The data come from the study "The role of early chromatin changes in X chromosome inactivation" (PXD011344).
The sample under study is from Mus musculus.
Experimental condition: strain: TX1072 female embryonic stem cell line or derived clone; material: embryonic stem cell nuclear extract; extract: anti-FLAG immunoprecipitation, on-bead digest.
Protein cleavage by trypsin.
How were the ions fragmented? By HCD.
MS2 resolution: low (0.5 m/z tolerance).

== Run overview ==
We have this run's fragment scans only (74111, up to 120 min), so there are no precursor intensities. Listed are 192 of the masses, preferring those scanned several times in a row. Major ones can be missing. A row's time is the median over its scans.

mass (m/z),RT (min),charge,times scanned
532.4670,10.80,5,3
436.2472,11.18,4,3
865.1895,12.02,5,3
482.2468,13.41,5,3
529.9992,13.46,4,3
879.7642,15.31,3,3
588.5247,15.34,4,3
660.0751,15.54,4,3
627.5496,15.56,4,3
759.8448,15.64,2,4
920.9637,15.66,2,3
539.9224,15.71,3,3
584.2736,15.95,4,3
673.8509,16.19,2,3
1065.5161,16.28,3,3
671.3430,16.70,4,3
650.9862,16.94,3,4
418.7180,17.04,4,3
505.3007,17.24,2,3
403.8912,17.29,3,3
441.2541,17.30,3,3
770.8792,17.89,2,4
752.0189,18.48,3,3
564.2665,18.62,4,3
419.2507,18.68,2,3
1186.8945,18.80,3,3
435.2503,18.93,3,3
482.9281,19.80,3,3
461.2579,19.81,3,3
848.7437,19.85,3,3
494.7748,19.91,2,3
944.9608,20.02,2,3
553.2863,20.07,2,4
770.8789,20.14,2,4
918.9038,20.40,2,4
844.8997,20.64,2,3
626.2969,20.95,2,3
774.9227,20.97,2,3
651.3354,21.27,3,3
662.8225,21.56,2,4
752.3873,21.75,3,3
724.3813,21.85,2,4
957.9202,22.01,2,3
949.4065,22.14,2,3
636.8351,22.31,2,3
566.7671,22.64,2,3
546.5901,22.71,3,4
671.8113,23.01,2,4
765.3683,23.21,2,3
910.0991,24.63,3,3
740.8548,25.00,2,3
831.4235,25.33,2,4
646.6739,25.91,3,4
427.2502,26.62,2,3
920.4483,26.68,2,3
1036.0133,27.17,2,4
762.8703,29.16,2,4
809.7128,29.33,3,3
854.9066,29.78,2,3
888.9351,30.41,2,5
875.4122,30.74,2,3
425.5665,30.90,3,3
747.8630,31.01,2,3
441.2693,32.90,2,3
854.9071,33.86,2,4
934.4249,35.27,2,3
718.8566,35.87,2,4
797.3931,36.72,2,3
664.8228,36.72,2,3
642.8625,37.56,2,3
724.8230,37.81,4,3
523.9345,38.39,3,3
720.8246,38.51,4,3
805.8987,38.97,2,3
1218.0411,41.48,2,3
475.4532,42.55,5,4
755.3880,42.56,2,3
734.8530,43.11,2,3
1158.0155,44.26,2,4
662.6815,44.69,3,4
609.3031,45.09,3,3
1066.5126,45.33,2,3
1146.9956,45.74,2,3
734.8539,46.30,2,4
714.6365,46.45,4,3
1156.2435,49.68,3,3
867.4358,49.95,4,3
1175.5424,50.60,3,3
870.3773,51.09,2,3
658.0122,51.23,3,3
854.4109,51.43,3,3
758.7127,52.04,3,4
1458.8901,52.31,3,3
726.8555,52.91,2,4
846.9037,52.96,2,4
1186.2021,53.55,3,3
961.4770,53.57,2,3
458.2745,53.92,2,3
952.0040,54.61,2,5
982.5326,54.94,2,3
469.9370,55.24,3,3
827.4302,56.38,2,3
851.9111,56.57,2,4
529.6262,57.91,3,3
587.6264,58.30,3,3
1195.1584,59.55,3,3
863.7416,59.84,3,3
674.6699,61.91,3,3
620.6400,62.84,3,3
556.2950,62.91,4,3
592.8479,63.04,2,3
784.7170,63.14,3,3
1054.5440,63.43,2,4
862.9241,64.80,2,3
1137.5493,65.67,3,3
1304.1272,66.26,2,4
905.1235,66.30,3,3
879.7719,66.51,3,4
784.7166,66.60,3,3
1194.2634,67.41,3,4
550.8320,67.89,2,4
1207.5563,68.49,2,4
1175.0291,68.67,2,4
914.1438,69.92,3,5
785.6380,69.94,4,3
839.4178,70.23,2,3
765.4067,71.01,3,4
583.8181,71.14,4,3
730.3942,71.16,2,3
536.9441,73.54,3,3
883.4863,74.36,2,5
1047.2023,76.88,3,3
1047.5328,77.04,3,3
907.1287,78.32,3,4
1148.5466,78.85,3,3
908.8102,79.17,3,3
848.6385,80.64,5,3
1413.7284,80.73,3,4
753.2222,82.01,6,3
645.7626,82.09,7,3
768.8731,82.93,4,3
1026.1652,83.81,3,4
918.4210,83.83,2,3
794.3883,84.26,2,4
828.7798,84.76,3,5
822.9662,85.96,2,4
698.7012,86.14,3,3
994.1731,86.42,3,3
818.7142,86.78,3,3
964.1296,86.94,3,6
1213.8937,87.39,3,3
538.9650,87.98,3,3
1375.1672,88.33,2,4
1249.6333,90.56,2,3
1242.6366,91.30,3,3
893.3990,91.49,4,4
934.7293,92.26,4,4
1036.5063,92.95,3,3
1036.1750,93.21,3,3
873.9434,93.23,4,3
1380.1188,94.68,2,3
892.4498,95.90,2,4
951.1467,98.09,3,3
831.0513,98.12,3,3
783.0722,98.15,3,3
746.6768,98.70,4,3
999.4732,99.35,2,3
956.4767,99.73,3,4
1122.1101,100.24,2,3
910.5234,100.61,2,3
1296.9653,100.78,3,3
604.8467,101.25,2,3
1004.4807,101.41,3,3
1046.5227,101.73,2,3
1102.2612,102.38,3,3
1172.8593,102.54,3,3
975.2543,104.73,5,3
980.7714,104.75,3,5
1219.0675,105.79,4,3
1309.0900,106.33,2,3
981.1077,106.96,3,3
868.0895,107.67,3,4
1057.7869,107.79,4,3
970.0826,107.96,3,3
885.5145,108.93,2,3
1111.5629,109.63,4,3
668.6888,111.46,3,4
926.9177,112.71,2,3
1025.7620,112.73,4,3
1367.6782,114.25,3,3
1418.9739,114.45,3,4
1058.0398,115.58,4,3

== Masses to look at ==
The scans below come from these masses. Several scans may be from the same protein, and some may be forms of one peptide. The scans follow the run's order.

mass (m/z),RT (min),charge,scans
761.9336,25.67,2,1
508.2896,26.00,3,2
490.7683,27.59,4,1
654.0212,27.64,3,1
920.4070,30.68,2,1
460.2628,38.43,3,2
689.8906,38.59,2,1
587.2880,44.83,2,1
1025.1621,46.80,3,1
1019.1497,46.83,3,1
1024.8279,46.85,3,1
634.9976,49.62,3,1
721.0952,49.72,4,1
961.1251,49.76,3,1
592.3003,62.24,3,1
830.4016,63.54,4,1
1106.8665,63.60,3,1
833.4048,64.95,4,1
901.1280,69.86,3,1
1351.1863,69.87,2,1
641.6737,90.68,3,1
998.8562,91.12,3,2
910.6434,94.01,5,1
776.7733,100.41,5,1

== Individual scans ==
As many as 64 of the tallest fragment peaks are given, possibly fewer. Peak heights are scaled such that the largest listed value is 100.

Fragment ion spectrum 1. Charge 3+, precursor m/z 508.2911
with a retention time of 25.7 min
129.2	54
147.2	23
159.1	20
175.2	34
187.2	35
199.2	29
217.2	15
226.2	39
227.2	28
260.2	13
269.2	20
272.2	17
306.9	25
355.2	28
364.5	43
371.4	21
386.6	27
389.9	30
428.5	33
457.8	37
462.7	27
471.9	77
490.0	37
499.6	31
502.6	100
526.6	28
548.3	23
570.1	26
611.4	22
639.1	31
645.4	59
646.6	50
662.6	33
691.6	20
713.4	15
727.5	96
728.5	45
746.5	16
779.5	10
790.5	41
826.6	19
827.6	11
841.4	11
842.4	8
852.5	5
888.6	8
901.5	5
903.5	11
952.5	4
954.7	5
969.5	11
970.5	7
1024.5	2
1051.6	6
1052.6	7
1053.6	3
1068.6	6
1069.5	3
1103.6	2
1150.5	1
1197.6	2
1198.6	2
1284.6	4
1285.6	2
Ranking:
1) QAANSPKVPEQLLK (98%)
Labelled peaks: y1 at 147.2; y2 at 260.2; y3(2+) at 187.2; y6 at 727.5; y6(2+) at 364.5; y7 at 826.6; y8 at 954.7; y9 at 1051.6; y9(2+) at 526.6; y10(2+) at 570.1; y12(2+) at 662.6; b11 at 1150.5; y1-18 at 129.2; b8-18(2+) at 389.9; y3-18 or y6-18(2+) at 355.2; parent-18(3+) at 502.6; y6 isotope at 728.5; y7 isotope at 827.6

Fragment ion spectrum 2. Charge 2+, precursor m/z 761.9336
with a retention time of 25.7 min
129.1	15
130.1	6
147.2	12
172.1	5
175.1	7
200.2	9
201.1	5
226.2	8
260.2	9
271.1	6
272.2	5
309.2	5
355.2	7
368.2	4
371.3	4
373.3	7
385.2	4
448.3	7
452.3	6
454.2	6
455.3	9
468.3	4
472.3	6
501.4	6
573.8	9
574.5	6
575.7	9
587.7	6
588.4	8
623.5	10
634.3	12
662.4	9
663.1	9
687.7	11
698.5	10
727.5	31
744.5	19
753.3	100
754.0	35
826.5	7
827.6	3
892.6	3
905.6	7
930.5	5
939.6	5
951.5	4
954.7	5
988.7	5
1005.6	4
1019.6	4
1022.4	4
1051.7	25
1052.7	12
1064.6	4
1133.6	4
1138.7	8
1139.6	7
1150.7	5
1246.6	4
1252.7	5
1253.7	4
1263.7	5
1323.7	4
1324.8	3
The same neutral mass as scan 1, at another charge and at about the same time. The peaks in common include scan 1's b11, y1, y2, y6, y7, y8, y9 and y12(2+).
Ranking:
1) QAANSPKVPEQLLK (99%)
Labelled peaks: y1 at 147.2; y2 at 260.2; y3 at 373.3; y4 at 501.4; y6 at 727.5; y7 at 826.5; y8 at 954.7; y9 at 1051.7; y10 at 1138.7; y11 at 1252.7; y12 at 1323.7; y12(2+) at 662.4; b2 at 200.2; b3 at 271.1; b4 at 385.2; b5 at 472.3; b10 at 1022.4; b11 at 1150.7; b12 at 1263.7; y1-18 at 129.1; b4-17 at 368.2; b5-18 at 454.2; b5-17 at 455.3; b10-17 at 1005.6; b11-17 at 1133.6; b12-17 at 1246.6; b12-18(2+) at 623.5; a2 at 172.1; parent-18(2+) at 753.3; y7 isotope at 827.6; y9 isotope at 1052.7; y10 isotope at 1139.6; y11 isotope at 1253.7; y12 isotope at 1324.8

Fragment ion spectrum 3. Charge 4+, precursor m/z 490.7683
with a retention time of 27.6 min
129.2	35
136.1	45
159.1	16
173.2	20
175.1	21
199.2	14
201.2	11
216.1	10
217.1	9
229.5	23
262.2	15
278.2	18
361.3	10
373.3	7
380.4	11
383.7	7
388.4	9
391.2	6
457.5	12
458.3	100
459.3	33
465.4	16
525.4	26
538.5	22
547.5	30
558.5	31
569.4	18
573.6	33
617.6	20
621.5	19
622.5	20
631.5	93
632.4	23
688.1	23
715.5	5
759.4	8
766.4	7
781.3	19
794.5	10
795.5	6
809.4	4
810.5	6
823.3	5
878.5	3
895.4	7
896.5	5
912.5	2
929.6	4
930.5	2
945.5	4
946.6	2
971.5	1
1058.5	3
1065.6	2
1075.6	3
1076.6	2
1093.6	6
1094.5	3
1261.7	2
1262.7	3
Ranking:
1) NTTWHRVPTPALQPVSR (99%)
Labelled peaks: y1 at 175.1; y2 at 262.2; y3 at 361.3; y4 at 458.3; y10 at 1065.6; b2 at 216.1; b7 at 895.4; b9 at 1093.6; b9(2+) at 547.5; b11 at 1261.7; b11(2+) at 631.5; b12(2+) at 688.1; y5-17 at 569.4; b2-17 at 199.2; b7-17 at 878.5; b9-18 at 1075.6; b9-18(2+) at 538.5; b11-18(2+) at 622.5; W immonium at 159.1; y4 isotope at 459.3; b7 isotope at 896.5; b9 isotope at 1094.5

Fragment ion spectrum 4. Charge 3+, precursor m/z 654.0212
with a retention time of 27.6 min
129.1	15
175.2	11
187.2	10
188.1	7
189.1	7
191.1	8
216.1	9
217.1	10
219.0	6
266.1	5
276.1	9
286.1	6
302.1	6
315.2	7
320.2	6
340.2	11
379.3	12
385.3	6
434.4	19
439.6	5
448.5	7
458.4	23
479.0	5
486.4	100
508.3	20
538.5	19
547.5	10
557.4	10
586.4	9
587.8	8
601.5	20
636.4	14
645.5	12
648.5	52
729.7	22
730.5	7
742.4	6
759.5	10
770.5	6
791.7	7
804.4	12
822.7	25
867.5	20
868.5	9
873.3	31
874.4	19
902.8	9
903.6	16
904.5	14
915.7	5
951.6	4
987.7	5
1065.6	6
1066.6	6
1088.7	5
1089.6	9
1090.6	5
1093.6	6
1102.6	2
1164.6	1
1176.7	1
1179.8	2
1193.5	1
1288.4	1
Same neutral mass as scan 3, in a different charge state and at about the same time. Recurring here: scan 3's b2, b9, b9(2+), y1, y4 and y10.
Ranking:
1) NTTWHRVPTPALQPVSR (99%)
Labelled peaks: y1 at 175.2; y4 at 458.4; y5 at 586.4; y7 at 770.5; y8 at 867.5; y8(2+) at 434.4; y10 at 1065.6; y11 at 1164.6; y13(2+) at 729.7; y14(2+) at 822.7; y15(2+) at 873.3; b2 at 216.1; b7(2+) at 448.5; b9 at 1093.6; b9(2+) at 547.5; y9-17 at 951.6; b9-18(2+) at 538.5; y8 isotope at 868.5

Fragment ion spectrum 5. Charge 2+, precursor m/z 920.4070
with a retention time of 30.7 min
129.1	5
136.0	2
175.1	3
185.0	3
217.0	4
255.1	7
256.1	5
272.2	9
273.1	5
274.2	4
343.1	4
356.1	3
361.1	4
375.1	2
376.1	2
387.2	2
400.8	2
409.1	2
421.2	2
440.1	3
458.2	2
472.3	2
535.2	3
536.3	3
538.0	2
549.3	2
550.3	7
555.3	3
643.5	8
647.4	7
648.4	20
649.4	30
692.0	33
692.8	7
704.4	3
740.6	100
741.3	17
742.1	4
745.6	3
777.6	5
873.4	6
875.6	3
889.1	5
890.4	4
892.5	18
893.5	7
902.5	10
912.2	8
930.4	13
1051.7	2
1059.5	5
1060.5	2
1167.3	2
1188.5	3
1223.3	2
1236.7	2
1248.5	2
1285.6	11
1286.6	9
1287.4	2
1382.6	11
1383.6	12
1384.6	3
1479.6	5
Ranking:
1) SEGSPPPEEPEVTECPR (99%)
Labelled peaks: y1 at 175.1; y2 at 272.2; y3 at 375.1; y6 at 704.4; y8 at 930.4; y9 at 1059.5; y10 at 1188.5; y11 at 1285.6; y11(2+) at 643.5; y12 at 1382.6; y12(2+) at 692.0; y13 at 1479.6; y13(2+) at 740.6; b2 at 217.0; b4 at 361.1; b5 at 458.2; b6 at 555.3; y2-17 at 255.1; b4-18 at 343.1; b5-18 at 440.1; b9-18 at 892.5; b9-18 isotope at 893.5; y9 isotope at 1060.5; y11 isotope at 1286.6

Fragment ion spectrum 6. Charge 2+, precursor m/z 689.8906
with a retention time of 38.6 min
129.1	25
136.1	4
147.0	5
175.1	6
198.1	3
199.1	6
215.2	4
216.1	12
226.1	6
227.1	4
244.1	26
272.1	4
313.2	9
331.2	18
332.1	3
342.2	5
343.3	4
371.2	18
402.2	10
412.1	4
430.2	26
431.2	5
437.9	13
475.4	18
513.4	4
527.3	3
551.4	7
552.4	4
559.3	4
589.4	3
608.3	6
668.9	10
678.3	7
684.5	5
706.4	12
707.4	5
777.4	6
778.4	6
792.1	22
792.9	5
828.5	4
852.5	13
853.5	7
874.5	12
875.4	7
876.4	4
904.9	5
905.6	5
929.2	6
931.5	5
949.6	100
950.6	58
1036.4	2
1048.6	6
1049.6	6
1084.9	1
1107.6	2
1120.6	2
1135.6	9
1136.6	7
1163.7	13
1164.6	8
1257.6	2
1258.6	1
Ranking:
1) SKDVPPFGPPIPK (99%)
Labelled peaks: y1 at 147.0; y2 at 244.1; y5 at 551.4; y6 at 608.3; y8 at 852.5; y9 at 949.6; y9(2+) at 475.4; y10 at 1048.6; y11 at 1163.7; b2 at 216.1; b3 at 331.2; b4 at 430.2; b5 at 527.3; b8 at 828.5; b11 at 1135.6; y1-18 at 129.1; y2-18 at 226.1; y9-18 at 931.5; b2-18 at 198.1; b2-17 at 199.1; b3-18 at 313.2; b4-18 at 412.1; a4 at 402.2; b4 isotope at 431.2; y8 isotope at 853.5; y9 isotope at 950.6; b11 isotope at 1136.6; y11 isotope at 1164.6

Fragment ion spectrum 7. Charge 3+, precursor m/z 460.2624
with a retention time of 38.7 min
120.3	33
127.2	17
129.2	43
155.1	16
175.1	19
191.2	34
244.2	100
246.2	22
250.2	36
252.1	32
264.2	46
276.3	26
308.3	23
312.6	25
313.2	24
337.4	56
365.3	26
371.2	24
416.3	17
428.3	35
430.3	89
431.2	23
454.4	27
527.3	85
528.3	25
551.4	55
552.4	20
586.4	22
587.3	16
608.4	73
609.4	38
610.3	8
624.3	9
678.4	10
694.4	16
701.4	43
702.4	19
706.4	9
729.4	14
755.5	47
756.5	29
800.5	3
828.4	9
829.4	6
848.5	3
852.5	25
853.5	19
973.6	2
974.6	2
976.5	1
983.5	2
Same neutral mass as scan 6, in a different charge state and at about the same time. Shared peaks include that scan's b4, b5, b8, y2, y5, y6 and y8.
Ranking:
1) SKDVPPFGPPIPK (99%)
Labelled peaks: y2 at 244.2; y4 at 454.4; y5 at 551.4; y5(2+) at 276.3; y6 at 608.4; y7 at 755.5; y8 at 852.5; b4 at 430.3; b5 at 527.3; b5(2+) at 264.2; b6 at 624.3; b6(2+) at 312.6; b8 at 828.4; y1-18 at 129.2; a8 at 800.5; F immonium at 120.3; b4 isotope at 431.2; b5 isotope at 528.3; y5 isotope at 552.4; y6 isotope at 609.4; y7 isotope at 756.5; b8 isotope at 829.4

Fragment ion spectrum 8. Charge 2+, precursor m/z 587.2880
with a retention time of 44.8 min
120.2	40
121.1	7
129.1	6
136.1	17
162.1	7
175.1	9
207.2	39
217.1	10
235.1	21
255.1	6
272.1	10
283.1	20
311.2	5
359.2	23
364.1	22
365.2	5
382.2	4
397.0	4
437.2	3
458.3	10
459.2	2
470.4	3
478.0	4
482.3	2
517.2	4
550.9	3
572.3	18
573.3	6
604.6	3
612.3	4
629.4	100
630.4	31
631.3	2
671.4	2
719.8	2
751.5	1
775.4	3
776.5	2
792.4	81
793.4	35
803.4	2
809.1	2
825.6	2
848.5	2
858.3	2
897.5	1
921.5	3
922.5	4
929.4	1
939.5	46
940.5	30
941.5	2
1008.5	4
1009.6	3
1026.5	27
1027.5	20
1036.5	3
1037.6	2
Ranking:
1) FSFYGNVSPR (99%)
Labelled peaks: y1 at 175.1; y2 at 272.1; y3 at 359.2; y4 at 458.3; y5 at 572.3; y6 at 629.4; y7 at 792.4; y7(2+) at 397.0; y8 at 939.5; y8(2+) at 470.4; y9 at 1026.5; b2 at 235.1; b3 at 382.2; y2-17 at 255.1; y6-17 at 612.3; y7-17 at 775.4; y8-18 at 921.5; y8-17 at 922.5; y9-18 at 1008.5; b2-18 at 217.1; b3-18 at 364.1; a2 at 207.2; a4 at 517.2; Y immonium at 136.1; y4 isotope at 459.2; y5 isotope at 573.3; y6 isotope at 630.4; y7-17 isotope at 776.5; y7 isotope at 793.4; y8 isotope at 940.5; y9 isotope at 1027.5

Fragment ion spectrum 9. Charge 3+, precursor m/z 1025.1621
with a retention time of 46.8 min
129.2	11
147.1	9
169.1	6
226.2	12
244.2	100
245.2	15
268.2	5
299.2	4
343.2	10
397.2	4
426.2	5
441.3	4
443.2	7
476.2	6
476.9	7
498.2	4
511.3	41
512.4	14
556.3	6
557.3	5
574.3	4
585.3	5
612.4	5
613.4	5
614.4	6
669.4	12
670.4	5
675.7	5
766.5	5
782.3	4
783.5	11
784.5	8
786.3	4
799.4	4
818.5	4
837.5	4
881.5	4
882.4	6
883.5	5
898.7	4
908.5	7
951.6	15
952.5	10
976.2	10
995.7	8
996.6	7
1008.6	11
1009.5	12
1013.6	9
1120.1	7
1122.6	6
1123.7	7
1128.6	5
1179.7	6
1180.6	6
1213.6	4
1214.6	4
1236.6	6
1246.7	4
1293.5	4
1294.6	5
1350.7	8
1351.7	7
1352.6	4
Ranking:
1) AINGSMGP[Oxidation]ATLNTSSSSEGGGGGGGPANGTPAVPK isolated at M+2 (40%)
2) AINGSM[Oxidation]GPATLNTSSSSEGGGGGGGPANGTPAVPK isolated at M+2 (40%)
3) AINGSM[Oxidation]GPATLN[Deamidated]TSSSSEGGGGGGGPANGTPAVPK isolated at M+1 (5%)
4) something else (15%)
Labelled peaks for the first candidate: y1 at 147.1; y2 at 244.2; y3 at 343.2; y5 at 511.3; y6 at 612.4; y7 at 669.4; y8 at 783.5; y10 at 951.6; y11 at 1008.6; y13 at 1122.6; y14 at 1179.7; y15 at 1236.6; y16 at 1293.5; y17 at 1350.7; b3 at 299.2; b5 at 443.2; b6 at 574.3; y1-18 at 129.2; y2-18 at 226.2; y4-17 at 397.2; y8-17 at 766.5; y9-17 at 837.5; y26-18(2+) at 1120.1; b5-17 at 426.2; b6-18 at 556.3; b7-18 at 613.4; y5 isotope at 512.4; y7 isotope at 670.4; y10 isotope at 952.5; y17 isotope at 1351.7

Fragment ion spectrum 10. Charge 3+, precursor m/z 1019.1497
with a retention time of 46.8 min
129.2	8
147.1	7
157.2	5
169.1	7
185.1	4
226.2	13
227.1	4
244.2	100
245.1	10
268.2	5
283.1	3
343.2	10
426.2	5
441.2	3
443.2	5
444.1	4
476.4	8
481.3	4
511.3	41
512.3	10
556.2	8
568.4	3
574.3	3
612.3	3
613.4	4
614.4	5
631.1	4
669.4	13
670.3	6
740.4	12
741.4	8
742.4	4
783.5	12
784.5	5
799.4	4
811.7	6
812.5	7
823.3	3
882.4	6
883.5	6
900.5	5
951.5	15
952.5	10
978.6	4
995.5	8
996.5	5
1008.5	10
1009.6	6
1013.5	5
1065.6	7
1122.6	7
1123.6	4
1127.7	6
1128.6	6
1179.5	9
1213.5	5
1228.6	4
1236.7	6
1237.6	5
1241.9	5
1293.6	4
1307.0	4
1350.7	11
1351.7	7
Ranking:
1) AINGSMGPATLNTSSSSEGGGGGGGPANGTPAVPK (99%)
Labelled peaks: y1 at 147.1; y2 at 244.2; y3 at 343.2; y5 at 511.3; y6 at 612.3; y7 at 669.4; y8 at 783.5; y10 at 951.5; y10(2+) at 476.4; y11 at 1008.5; y12 at 1065.6; y13 at 1122.6; y14 at 1179.5; y15 at 1236.7; y16 at 1293.6; y17 at 1350.7; y18(2+) at 740.4; y30(2+) at 1307.0; b2 at 185.1; b5 at 443.2; b6 at 574.3; b9 at 799.4; b10 at 900.5; b13 at 1228.6; y1-18 at 129.2; y2-18 at 226.2; b5-17 at 426.2; b6-18 at 556.2; b7-17 at 614.4; b11-18 at 995.5; a2 at 157.2; y5 isotope at 512.3; y7 isotope at 670.3; y8 isotope at 784.5; y10 isotope at 952.5; y11 isotope at 1009.6; y13 isotope at 1123.6; y15 isotope at 1237.6; y17 isotope at 1351.7

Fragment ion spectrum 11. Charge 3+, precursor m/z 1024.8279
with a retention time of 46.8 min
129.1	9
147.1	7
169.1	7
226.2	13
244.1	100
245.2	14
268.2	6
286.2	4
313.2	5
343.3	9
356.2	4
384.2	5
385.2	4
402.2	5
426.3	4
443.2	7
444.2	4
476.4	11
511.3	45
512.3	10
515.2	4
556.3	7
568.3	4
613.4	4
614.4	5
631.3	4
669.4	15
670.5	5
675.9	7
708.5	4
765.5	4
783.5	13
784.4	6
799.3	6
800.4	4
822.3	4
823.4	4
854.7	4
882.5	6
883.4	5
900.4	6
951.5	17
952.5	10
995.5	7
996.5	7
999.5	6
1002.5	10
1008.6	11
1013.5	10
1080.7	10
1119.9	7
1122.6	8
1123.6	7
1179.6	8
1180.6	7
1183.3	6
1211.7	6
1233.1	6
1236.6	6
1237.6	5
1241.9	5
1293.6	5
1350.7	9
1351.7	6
Relative to scan 10, this peptide measures about 17.03 Da heavier. The peaks in common include scan 10's y10, y10(2+), y11, y13, y14, y15, y16 and y17.
Ranking:
1) AIN[Deamidated]GSM[Oxidation]GPATLNTSSSSEGGGGGGGPANGTPAVPK (55%)
2) AINGSM[Oxidation]GPATLNTSSSSEGGGGGGGPANGTPAVPK isolated at M+1 (20%)
3) AINGSMGP[Oxidation]ATLNTSSSSEGGGGGGGPANGTPAVPK isolated at M+1 (10%)
Labelled peaks for the first candidate: y1 at 147.1; y2 at 244.1; y3 at 343.3; y5 at 511.3; y7 at 669.4; y8 at 783.5; y10 at 951.5; y10(2+) at 476.4; y11 at 1008.6; y13 at 1122.6; y14 at 1179.6; y15 at 1236.6; y16 at 1293.6; y17 at 1350.7; y17(2+) at 675.9; y1-18 at 129.1; y2-18 at 226.2; y8-18 at 765.5; b5-18 at 426.3; b7-17 at 631.3; b9-17 at 799.3; b10-17 at 900.4; b23-18(2+) at 995.5; a11 at 1002.5; y5 isotope at 512.3; y7 isotope at 670.5; y8 isotope at 784.4; y10 isotope at 952.5; y14 isotope at 1180.6; y15 isotope at 1237.6; y17 isotope at 1351.7

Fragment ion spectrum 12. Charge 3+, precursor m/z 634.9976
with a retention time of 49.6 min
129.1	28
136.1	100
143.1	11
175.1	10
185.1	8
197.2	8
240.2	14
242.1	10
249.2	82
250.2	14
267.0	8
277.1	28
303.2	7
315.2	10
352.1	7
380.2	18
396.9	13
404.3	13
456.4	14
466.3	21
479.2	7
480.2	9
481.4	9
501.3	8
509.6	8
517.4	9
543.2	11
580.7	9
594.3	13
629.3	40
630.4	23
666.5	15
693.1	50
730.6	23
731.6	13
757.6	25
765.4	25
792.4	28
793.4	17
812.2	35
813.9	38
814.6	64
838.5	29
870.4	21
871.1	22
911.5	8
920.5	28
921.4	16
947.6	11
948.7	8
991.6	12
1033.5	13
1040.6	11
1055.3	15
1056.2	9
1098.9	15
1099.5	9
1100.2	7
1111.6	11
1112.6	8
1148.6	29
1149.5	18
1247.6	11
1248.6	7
Ranking:
1) YIIEHVDLGAYYYRK (99%)
Labelled peaks: y2 at 303.2; y3 at 466.3; y4 at 629.3; y4(2+) at 315.2; y5 at 792.4; y5(2+) at 396.9; y7 at 920.5; y8 at 1033.5; y8(2+) at 517.4; y9 at 1148.6; y10 at 1247.6; y11(2+) at 693.1; y12(2+) at 757.6; y13(2+) at 813.9; y13(3+) at 543.2; b2 at 277.1; b9 at 1040.6; b10 at 1111.6; y1-18 at 129.1; b4-18 at 501.3; a2 at 249.2; b7 or y14(2+) at 870.4; Y immonium at 136.1; y5 isotope at 793.4; y7 isotope at 921.4; b10 isotope at 1112.6; y9 isotope at 1149.5; y10 isotope at 1248.6

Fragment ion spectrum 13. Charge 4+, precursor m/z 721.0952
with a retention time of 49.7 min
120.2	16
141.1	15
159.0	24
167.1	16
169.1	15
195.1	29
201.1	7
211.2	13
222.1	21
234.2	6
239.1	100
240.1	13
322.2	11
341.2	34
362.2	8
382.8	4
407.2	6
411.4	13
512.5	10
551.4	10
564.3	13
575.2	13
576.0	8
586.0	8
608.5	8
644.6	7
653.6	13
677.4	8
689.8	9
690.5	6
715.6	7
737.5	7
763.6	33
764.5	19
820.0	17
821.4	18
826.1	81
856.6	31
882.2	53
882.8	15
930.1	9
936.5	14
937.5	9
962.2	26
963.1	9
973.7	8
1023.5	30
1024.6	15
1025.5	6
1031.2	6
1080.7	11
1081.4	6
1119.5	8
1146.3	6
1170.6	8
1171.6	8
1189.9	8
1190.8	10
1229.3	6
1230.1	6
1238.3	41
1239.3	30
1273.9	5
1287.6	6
Ranking:
1) THPAPSMGSLRNEFWFSDGSLSDKSK (99%)
Labelled peaks: y2 at 234.2; y3 at 362.2; y5 at 564.3; y6 at 677.4; y7 at 764.5; y7(2+) at 382.8; y8 at 821.4; y8(2+) at 411.4; y9 at 936.5; y10 at 1023.5; y10(2+) at 512.5; y11 at 1170.6; y11(2+) at 586.0; y19(2+) at 1080.7; y20(2+) at 1146.3; y21(2+) at 1189.9; y22(2+) at 1238.3; y22(3+) at 826.1; y23(2+) at 1273.9; y24(3+) at 882.2; b2 at 239.1; b4 at 407.2; b13(2+) at 689.8; b14(2+) at 763.6; b15(2+) at 856.6; b16(2+) at 930.1; b17(2+) at 973.7; b18(2+) at 1031.2; y22-18(2+) at 1229.3; a2 at 211.2; W immonium at 159.0; y9 isotope at 937.5; y10 isotope at 1024.6

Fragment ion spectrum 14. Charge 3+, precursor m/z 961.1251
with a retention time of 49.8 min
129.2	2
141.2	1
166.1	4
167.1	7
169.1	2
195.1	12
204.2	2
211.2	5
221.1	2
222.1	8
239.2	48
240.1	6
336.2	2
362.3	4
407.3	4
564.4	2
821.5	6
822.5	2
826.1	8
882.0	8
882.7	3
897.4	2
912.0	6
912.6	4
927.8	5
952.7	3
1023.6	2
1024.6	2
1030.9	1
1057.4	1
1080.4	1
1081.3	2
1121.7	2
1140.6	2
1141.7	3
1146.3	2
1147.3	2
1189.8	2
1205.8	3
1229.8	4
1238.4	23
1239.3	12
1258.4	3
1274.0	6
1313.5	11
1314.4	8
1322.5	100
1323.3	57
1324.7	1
Same neutral mass as scan 13, in a different charge state and at about the same time. The peaks in common include that scan's y8, y10, y20(2+), y21(2+), y22(2+), y22(3+), y23(2+) and y24(3+).
Ranking:
1) THPAPSMGSLRNEFWFSDGSLSDKSK (90%)
Labelled peaks: y3 at 362.3; y5 at 564.4; y8 at 821.5; y10 at 1023.6; y20(2+) at 1146.3; y21(2+) at 1189.8; y22(2+) at 1238.4; y22(3+) at 826.1; y23(2+) at 1274.0; y24(2+) at 1322.5; y24(3+) at 882.0; y25(3+) at 927.8; b2 at 239.2; b3 at 336.2; b4 at 407.3; b4(2+) at 204.2; b25(3+) at 912.6; y1-18 at 129.2; b2-17 at 222.1; b4-18(2+) at 195.1; a2 at 211.2; y24-18(2+) or y24-17(2+) at 1313.5; y8 isotope at 822.5; y10 isotope at 1024.6

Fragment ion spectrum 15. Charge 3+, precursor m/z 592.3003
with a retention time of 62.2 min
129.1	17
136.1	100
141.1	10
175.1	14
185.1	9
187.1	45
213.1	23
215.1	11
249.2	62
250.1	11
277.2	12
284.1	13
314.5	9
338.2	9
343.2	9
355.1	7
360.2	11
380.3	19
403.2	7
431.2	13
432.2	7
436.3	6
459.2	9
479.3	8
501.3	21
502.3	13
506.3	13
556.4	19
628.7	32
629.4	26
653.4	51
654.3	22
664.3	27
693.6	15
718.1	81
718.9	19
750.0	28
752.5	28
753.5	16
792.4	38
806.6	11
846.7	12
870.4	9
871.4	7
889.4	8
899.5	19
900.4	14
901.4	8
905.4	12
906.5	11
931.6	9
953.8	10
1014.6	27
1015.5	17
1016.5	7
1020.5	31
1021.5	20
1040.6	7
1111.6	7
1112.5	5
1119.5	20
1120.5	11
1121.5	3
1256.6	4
Relative to scan 12, the neutral mass is about 128.09 Da lighter. Shared peaks include scan 12's b2, b9 and b10. Shifted by that mass: scan 12's y2 to 175.1 (y1 here), y3 to 338.2 (y2 here), y4 to 501.3 (y3 here), y5 to 664.3 (y4 here), y7 to 792.4 (y6 here).
Ranking:
1) YIIEHVDLGAYYYR (99%)
Labelled peaks: y1 at 175.1; y2 at 338.2; y3 at 501.3; y4 at 664.3; y6 at 792.4; y7 at 905.4; y8 at 1020.5; y9 at 1119.5; y10 at 1256.6; y10(2+) at 628.7; y11(2+) at 693.6; y12(2+) at 750.0; y13(2+) at 806.6; b2 at 277.2; b7 at 870.4; b9 at 1040.6; b10 at 1111.6; b10(2+) at 556.4; a2 at 249.2; Y immonium at 136.1; y8 isotope at 1021.5; b10 isotope at 1112.5; y9 isotope at 1120.5

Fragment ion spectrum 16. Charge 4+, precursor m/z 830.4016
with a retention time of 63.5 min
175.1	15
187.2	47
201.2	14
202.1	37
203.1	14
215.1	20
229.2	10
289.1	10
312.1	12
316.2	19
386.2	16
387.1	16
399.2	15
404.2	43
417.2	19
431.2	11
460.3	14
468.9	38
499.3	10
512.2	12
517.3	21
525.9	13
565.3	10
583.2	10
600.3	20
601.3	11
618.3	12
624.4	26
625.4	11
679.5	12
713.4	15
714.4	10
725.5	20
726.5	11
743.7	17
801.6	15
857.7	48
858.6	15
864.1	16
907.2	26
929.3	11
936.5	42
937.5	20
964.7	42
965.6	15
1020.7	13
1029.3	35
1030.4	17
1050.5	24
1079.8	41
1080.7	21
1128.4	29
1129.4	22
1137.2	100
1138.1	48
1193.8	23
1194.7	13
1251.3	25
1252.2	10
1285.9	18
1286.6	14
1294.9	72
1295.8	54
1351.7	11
Ranking:
1) SNSDITISDIDTEDVLDQHAVNPNTGAALHR (99%)
Labelled peaks: y1 at 175.1; y2 at 312.1; y6 at 624.4; y7 at 725.5; y9 at 936.5; y9(2+) at 468.9; y10(2+) at 525.9; y13(2+) at 679.5; y16(2+) at 857.7; y17(2+) at 907.2; y18(2+) at 964.7; y19(2+) at 1029.3; y20(2+) at 1079.8; y21(2+) at 1137.2; y22(2+) at 1193.8; y23(2+) at 1251.3; y24(2+) at 1294.9; b2 at 202.1; b3 at 289.1; b4 at 404.2; b5 at 517.3; b6 at 618.3; b4-18 at 386.2; b4-17 at 387.1; b5-18 at 499.3; b6-18 at 600.3; b7-18 at 713.4; y6 isotope at 625.4; y7 isotope at 726.5; y9 isotope at 937.5

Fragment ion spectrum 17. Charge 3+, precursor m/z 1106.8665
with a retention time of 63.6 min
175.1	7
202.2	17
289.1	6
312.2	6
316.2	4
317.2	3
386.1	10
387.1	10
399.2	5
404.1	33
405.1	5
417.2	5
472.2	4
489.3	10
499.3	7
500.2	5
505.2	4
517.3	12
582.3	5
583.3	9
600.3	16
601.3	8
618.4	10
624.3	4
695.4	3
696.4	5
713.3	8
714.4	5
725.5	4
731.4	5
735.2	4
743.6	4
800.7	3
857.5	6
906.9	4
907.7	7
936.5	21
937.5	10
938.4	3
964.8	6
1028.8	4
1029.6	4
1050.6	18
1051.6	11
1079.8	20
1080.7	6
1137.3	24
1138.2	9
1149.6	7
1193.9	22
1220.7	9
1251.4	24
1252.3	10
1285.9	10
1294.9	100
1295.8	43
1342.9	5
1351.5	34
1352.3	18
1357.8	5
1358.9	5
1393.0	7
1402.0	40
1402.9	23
The same neutral mass as scan 16, in a different charge state and at about the same time. Shared peaks include scan 16's y16(2+), y17(2+), y18(2+), y20(2+), y21(2+), y22(2+), y23(2+) and y24(2+).
Ranking:
1) SNSDITISDIDTEDVLDQHAVNPNTGAALHR (99%)
Labelled peaks: y1 at 175.1; y2 at 312.2; y6 at 624.3; y7 at 725.5; y9 at 936.5; y10 at 1050.6; y11 at 1149.6; y12 at 1220.7; y13 at 1357.8; y14(2+) at 743.6; y16(2+) at 857.5; y17(2+) at 906.9; y18(2+) at 964.8; y20(2+) at 1079.8; y21(2+) at 1137.3; y22(2+) at 1193.9; y23(2+) at 1251.4; y24(2+) at 1294.9; y25(2+) at 1351.5; y26(2+) at 1402.0; b2 at 202.2; b3 at 289.1; b4 at 404.1; b5 at 517.3; b6 at 618.4; b7 at 731.4; y24-18(2+) at 1285.9; b4-18 at 386.1; b5-18 at 499.3; b6-18 at 600.3; b7-18 at 713.3; a5 at 489.3; b4 isotope at 405.1; y9 isotope at 937.5; y10 isotope at 1051.6

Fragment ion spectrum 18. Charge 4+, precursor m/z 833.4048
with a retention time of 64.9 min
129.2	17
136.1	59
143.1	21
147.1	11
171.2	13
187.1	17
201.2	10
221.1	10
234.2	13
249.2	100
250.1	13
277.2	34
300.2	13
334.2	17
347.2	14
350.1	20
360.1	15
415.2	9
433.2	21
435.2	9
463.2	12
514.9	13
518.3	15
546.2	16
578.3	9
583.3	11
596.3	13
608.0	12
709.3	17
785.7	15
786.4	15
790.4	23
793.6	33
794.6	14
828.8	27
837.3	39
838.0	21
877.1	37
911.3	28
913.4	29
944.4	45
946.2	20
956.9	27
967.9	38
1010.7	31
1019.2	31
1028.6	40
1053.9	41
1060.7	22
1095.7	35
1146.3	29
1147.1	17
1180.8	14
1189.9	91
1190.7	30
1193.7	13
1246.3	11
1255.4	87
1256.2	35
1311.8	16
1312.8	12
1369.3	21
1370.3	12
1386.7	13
Ranking:
1) IYGEMDIMSTATQHPAVVGDSVSETQHVLSK (99%)
Labelled peaks: y1 at 147.1; y2 at 234.2; y3 at 347.2; y5 at 583.3; y9 at 1028.6; y9(2+) at 514.9; y11(2+) at 608.0; y13 at 1386.7; y17(2+) at 877.1; y21(2+) at 1095.7; y22(2+) at 1146.3; y23(2+) at 1189.9; y24(2+) at 1255.4; y24(3+) at 837.3; y25(2+) at 1311.8; y26(2+) at 1369.3; y26(3+) at 913.4; y29(3+) at 1019.2; b2 at 277.2; b3 at 334.2; b4 at 463.2; b6 at 709.3; y1-18 at 129.2; y23-18(2+) at 1180.8; y24-18(2+) at 1246.3; a2 at 249.2; a4 at 435.2; Y immonium at 136.1

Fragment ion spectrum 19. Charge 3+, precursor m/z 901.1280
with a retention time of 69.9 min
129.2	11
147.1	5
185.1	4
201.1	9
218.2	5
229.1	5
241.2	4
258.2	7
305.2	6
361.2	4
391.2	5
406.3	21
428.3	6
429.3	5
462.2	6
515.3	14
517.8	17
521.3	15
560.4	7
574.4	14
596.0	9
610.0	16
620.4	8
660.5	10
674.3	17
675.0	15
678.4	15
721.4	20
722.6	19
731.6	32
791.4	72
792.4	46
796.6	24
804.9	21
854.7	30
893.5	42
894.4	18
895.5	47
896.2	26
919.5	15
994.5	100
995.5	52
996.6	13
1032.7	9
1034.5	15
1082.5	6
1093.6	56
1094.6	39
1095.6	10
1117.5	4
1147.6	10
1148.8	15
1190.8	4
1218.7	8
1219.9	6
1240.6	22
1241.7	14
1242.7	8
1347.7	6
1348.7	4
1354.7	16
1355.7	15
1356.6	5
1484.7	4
Ranking:
1) TRQEYLKDLAENFVTTATVDTSAK (99%)
Labelled peaks: y1 at 147.1; y2 at 218.2; y3 at 305.2; y4 at 406.3; y5 at 521.3; y6 at 620.4; y7 at 721.4; y7(2+) at 361.2; y8 at 792.4; y9 at 893.5; y10 at 994.5; y11 at 1093.6; y12 at 1240.6; y13 at 1354.7; b2 at 258.2; b4 at 515.3; b5 at 678.4; b6 at 791.4; b7 at 919.5; b8 at 1034.5; b8(2+) at 517.8; b9 at 1147.6; b9(2+) at 574.4; b10 at 1218.7; b10(2+) at 610.0; b11 at 1347.7; b11(2+) at 674.3; b12(2+) at 731.6; b13(2+) at 804.9; b14(2+) at 854.7; b20(2+) at 1148.8; y1-18 at 129.2; y2-17 at 201.1; b2-17 at 241.2; b15-18(2+) at 896.2; b18-18(2+) at 1032.7; parent-18(3+) at 895.5; y9 isotope at 894.4; y10 isotope at 995.5; y11 isotope at 1094.6; b10 isotope at 1219.9; y12 isotope at 1241.7; b11 isotope at 1348.7; y13 isotope at 1355.7

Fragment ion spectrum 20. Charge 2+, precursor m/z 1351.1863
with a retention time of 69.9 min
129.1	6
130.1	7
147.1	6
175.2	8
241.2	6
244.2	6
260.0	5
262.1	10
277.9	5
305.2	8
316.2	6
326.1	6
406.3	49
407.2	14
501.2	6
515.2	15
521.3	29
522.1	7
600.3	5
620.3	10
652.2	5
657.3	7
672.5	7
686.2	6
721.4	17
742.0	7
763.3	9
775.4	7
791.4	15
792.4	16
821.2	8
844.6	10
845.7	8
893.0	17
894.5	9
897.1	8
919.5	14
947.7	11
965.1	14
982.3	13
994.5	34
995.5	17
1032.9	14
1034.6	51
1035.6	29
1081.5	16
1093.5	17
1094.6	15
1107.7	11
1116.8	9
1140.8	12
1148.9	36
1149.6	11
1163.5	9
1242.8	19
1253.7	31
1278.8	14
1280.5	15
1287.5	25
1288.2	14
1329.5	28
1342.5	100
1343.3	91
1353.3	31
Same neutral mass as scan 19, in a different charge state and at about the same time. Shared peaks include scan 19's y3, y4, y5, y6, y7, y8, y10 and y11.
Ranking:
1) TRQEYLKDLAENFVTTATVDTSAK (99%)
Labelled peaks: y1 at 147.1; y3 at 305.2; y4 at 406.3; y5 at 521.3; y6 at 620.3; y7 at 721.4; y8 at 792.4; y10 at 994.5; y11 at 1093.5; b4 at 515.2; b6 at 791.4; b7 at 919.5; b8 at 1034.6; b20(2+) at 1148.9; b22(2+) at 1242.8; y1-18 at 129.1; y1-17 at 130.1; y8-17 at 775.4; b2-17 at 241.2; a6 at 763.3; parent-18(2+) at 1342.5; y4 isotope at 407.2; y5 isotope at 522.1; y10 isotope at 995.5; b8 isotope at 1035.6

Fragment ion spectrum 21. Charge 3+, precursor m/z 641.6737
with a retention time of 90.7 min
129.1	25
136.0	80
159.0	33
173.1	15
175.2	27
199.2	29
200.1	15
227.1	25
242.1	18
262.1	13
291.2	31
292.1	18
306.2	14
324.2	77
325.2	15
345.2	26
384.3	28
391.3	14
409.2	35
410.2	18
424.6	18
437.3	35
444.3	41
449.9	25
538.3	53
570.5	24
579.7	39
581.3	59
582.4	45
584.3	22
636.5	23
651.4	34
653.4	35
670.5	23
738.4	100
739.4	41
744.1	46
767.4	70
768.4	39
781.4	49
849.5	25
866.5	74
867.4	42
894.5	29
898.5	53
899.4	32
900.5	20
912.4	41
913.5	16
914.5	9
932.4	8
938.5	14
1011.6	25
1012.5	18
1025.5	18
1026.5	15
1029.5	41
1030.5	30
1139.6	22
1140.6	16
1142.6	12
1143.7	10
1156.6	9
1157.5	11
Ranking:
1) DAHLFSIGAIMWHVVAR (99%)
Labelled peaks: y1 at 175.2; y3 at 345.2; y3(2+) at 173.1; y4 at 444.3; y5 at 581.3; y5(2+) at 291.2; y6 at 767.4; y6(2+) at 384.3; y7 at 898.5; y7(2+) at 449.9; y8 at 1011.6; y10 at 1139.6; y10(2+) at 570.5; y12(2+) at 670.5; y13(2+) at 744.1; y15(3+) at 579.7; b3 at 324.2; b4 at 437.3; b5 at 584.3; b9 at 912.4; b10 at 1025.5; b11 at 1156.6; b3-18 at 306.2; W immonium at 159.0; y6 isotope at 768.4; y7 isotope at 899.4; b9 isotope at 913.5; y8 isotope at 1012.5; y10 isotope at 1140.6

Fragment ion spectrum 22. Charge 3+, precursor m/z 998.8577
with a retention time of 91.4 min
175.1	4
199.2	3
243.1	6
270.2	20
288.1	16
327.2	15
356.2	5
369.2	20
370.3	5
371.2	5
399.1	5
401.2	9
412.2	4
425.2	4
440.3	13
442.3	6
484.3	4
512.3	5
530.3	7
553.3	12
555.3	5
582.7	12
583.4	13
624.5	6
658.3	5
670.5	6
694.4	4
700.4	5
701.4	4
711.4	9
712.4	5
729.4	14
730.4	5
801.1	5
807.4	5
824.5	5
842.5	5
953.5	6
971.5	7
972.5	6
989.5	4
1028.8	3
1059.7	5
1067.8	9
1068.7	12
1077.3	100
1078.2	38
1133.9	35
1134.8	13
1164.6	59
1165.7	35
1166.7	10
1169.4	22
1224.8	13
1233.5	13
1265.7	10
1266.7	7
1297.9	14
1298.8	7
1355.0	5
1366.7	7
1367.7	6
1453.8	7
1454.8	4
Ranking:
1) SSILEQALPNDILFSTTPPYHSTLPPR (99%)
Labelled peaks: y3 at 369.2; y5 at 583.4; y6 at 670.5; y7 at 807.4; y10 at 1164.6; y10(2+) at 582.7; y11 at 1265.7; y12 at 1366.7; y13 at 1453.8; y14(2+) at 801.1; y17(2+) at 971.5; y18(2+) at 1028.8; y19(2+) at 1077.3; y20(2+) at 1133.9; y21(2+) at 1169.4; y22(2+) at 1233.5; y23(2+) at 1297.9; b3 at 288.1; b4 at 401.2; b5 at 530.3; b6 at 658.3; b7 at 729.4; b8 at 842.5; y8-17 at 953.5; b3-18 at 270.2; b5-18 at 512.3; b7-18 at 711.4; b8-18 at 824.5; y3 isotope at 370.3; b7 isotope at 730.4; y10 isotope at 1165.7; y11 isotope at 1266.7; y12 isotope at 1367.7; y13 isotope at 1454.8

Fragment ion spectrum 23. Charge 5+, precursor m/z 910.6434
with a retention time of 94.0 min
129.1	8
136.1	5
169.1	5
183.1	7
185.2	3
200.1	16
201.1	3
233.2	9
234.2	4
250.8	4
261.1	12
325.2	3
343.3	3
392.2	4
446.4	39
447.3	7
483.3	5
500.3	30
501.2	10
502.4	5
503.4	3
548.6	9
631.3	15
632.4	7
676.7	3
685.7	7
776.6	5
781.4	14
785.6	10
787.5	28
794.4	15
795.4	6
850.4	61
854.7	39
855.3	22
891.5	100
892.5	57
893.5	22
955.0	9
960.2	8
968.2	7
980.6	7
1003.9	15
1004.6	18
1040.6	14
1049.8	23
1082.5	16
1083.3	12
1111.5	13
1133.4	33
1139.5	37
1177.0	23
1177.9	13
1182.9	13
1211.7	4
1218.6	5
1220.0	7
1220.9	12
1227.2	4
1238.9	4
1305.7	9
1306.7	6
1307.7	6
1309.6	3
Ranking:
1) AQLDNKTDSTGTHSLYTTYKDFELMFHVSTLLPYMPNNR (90%)
Labelled peaks: y4 at 500.3; y4(2+) at 250.8; y5 at 631.3; y6 at 794.4; y7 at 891.5; y7(2+) at 446.4; y8 at 1004.6; y10 at 1218.6; y11 at 1305.7; b2 at 200.1; b15(2+) at 785.6; b19(2+) at 1049.8; b21(3+) at 781.4; b23(2+) at 1309.6; b26(3+) at 1003.9; b28(3+) at 1082.5; b29(3+) at 1111.5; b31(3+) at 1182.9; y4-17 at 483.3; b2-17 at 183.1; b19-18(2+) at 1040.6; Y immonium at 136.1; y4 isotope at 501.2; y5 isotope at 632.4; y6 isotope at 795.4; y7 isotope at 892.5; y11 isotope at 1306.7

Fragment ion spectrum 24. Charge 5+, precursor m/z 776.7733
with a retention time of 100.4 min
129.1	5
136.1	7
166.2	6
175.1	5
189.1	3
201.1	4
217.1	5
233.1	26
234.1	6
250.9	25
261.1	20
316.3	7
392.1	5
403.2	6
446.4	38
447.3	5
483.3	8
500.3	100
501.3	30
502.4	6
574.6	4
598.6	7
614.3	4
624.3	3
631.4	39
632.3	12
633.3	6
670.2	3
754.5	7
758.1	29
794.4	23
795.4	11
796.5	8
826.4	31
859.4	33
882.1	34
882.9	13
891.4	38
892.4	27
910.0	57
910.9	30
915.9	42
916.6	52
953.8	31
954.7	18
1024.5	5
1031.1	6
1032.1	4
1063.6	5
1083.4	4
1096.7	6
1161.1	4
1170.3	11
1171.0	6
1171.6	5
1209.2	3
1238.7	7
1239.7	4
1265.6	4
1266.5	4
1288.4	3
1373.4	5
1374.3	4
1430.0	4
Relative to scan 23, the neutral mass is about 669.35 Da lighter. The peaks in common include scan 23's y4, y4(2+), y5, y6, y7 and y7(2+). Moved by the same mass, divided by the ion's charge: that scan's b28(3+) to 859.4 (b22(3+) here).
Ranking:
1) TDSTGTHSLYTTYKDFELMFHVSTLLPYMPNNR (99%)
Labelled peaks: y1 at 175.1; y3 at 403.2; y4 at 500.3; y4(2+) at 250.9; y5 at 631.4; y5(2+) at 316.3; y6 at 794.4; y7 at 891.4; y7(2+) at 446.4; b2 at 217.1; b10 at 1063.6; b12 at 1265.6; b16(2+) at 910.0; b18(2+) at 1031.1; b20(2+) at 1170.3; b21(2+) at 1238.7; b21(3+) at 826.4; b22(3+) at 859.4; y4-17 at 483.3; y5-17 at 614.3; b20-18(2+) at 1161.1; a2 at 189.1; Y immonium at 136.1; y4 isotope at 501.3; y5 isotope at 632.3; y6 isotope at 795.4; y7 isotope at 892.4; b12 isotope at 1266.5

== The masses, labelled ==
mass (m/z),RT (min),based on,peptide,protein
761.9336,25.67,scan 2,QAANSPKVPEQLLK,Sipa1l2
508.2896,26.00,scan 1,QAANSPKVPEQLLK,Sipa1l2
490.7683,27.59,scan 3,NTTWHRVPTPALQPVSR,Sipa1l2
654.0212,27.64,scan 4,NTTWHRVPTPALQPVSR,Sipa1l2
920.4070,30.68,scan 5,SEGSPPPEEPEVTECPR,Sipa1l2
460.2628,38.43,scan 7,SKDVPPFGPPIPK,Sipa1l2
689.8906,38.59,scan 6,SKDVPPFGPPIPK,Sipa1l2
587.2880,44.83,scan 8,FSFYGNVSPR,Sipa1l2
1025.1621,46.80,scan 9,AINGSMGP[Oxidation]ATLNTSSSSEGGGGGGGPANGTPAVPK isolated at M+2 (modification uncertain),Sipa1l2
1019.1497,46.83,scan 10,AINGSMGPATLNTSSSSEGGGGGGGPANGTPAVPK,Sipa1l2
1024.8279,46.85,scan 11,AIN[Deamidated]GSM[Oxidation]GPATLNTSSSSEGGGGGGGPANGTPAVPK (modification uncertain),Sipa1l2
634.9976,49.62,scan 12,YIIEHVDLGAYYYRK,Sipa1l2
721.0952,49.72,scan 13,THPAPSMGSLRNEFWFSDGSLSDKSK,Sipa1l2
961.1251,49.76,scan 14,THPAPSMGSLRNEFWFSDGSLSDKSK,Sipa1l2
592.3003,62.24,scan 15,YIIEHVDLGAYYYR,Sipa1l2
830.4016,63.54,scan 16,SNSDITISDIDTEDVLDQHAVNPNTGAALHR,Sipa1l2
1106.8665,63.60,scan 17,SNSDITISDIDTEDVLDQHAVNPNTGAALHR,Sipa1l2
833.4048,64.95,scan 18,IYGEMDIMSTATQHPAVVGDSVSETQHVLSK,Sipa1l2
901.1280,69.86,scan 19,TRQEYLKDLAENFVTTATVDTSAK,Sipa1l2
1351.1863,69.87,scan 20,TRQEYLKDLAENFVTTATVDTSAK,Sipa1l2
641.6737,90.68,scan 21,DAHLFSIGAIMWHVVAR,Sipa1l2
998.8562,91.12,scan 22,SSILEQALPNDILFSTTPPYHSTLPPR,Sipa1l2
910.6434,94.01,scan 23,AQLDNKTDSTGTHSLYTTYKDFELMFHVSTLLPYMPNNR,Sipa1l2
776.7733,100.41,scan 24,TDSTGTHSLYTTYKDFELMFHVSTLLPYMPNNR,Sipa1l2

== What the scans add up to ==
- Scans 1, 2, 3, 4, 5, 6, 7, 8, 9, 10, 11, 12, 13, 14, 15, 16, 17, 18, 19, 20, 21, 22, 23 and 24: 16 peptides of Signal-induced proliferation-associated 1-like protein 2 (Sipa1l2, Q80TE4). These scans cover residues 40-74, 161-191, 476-490, 585-598, 656-694, 755-767, 805-828, 847-863, 1064-1080, 1403-1450, 1471-1480 and 1506-1558 of its 1722 residues.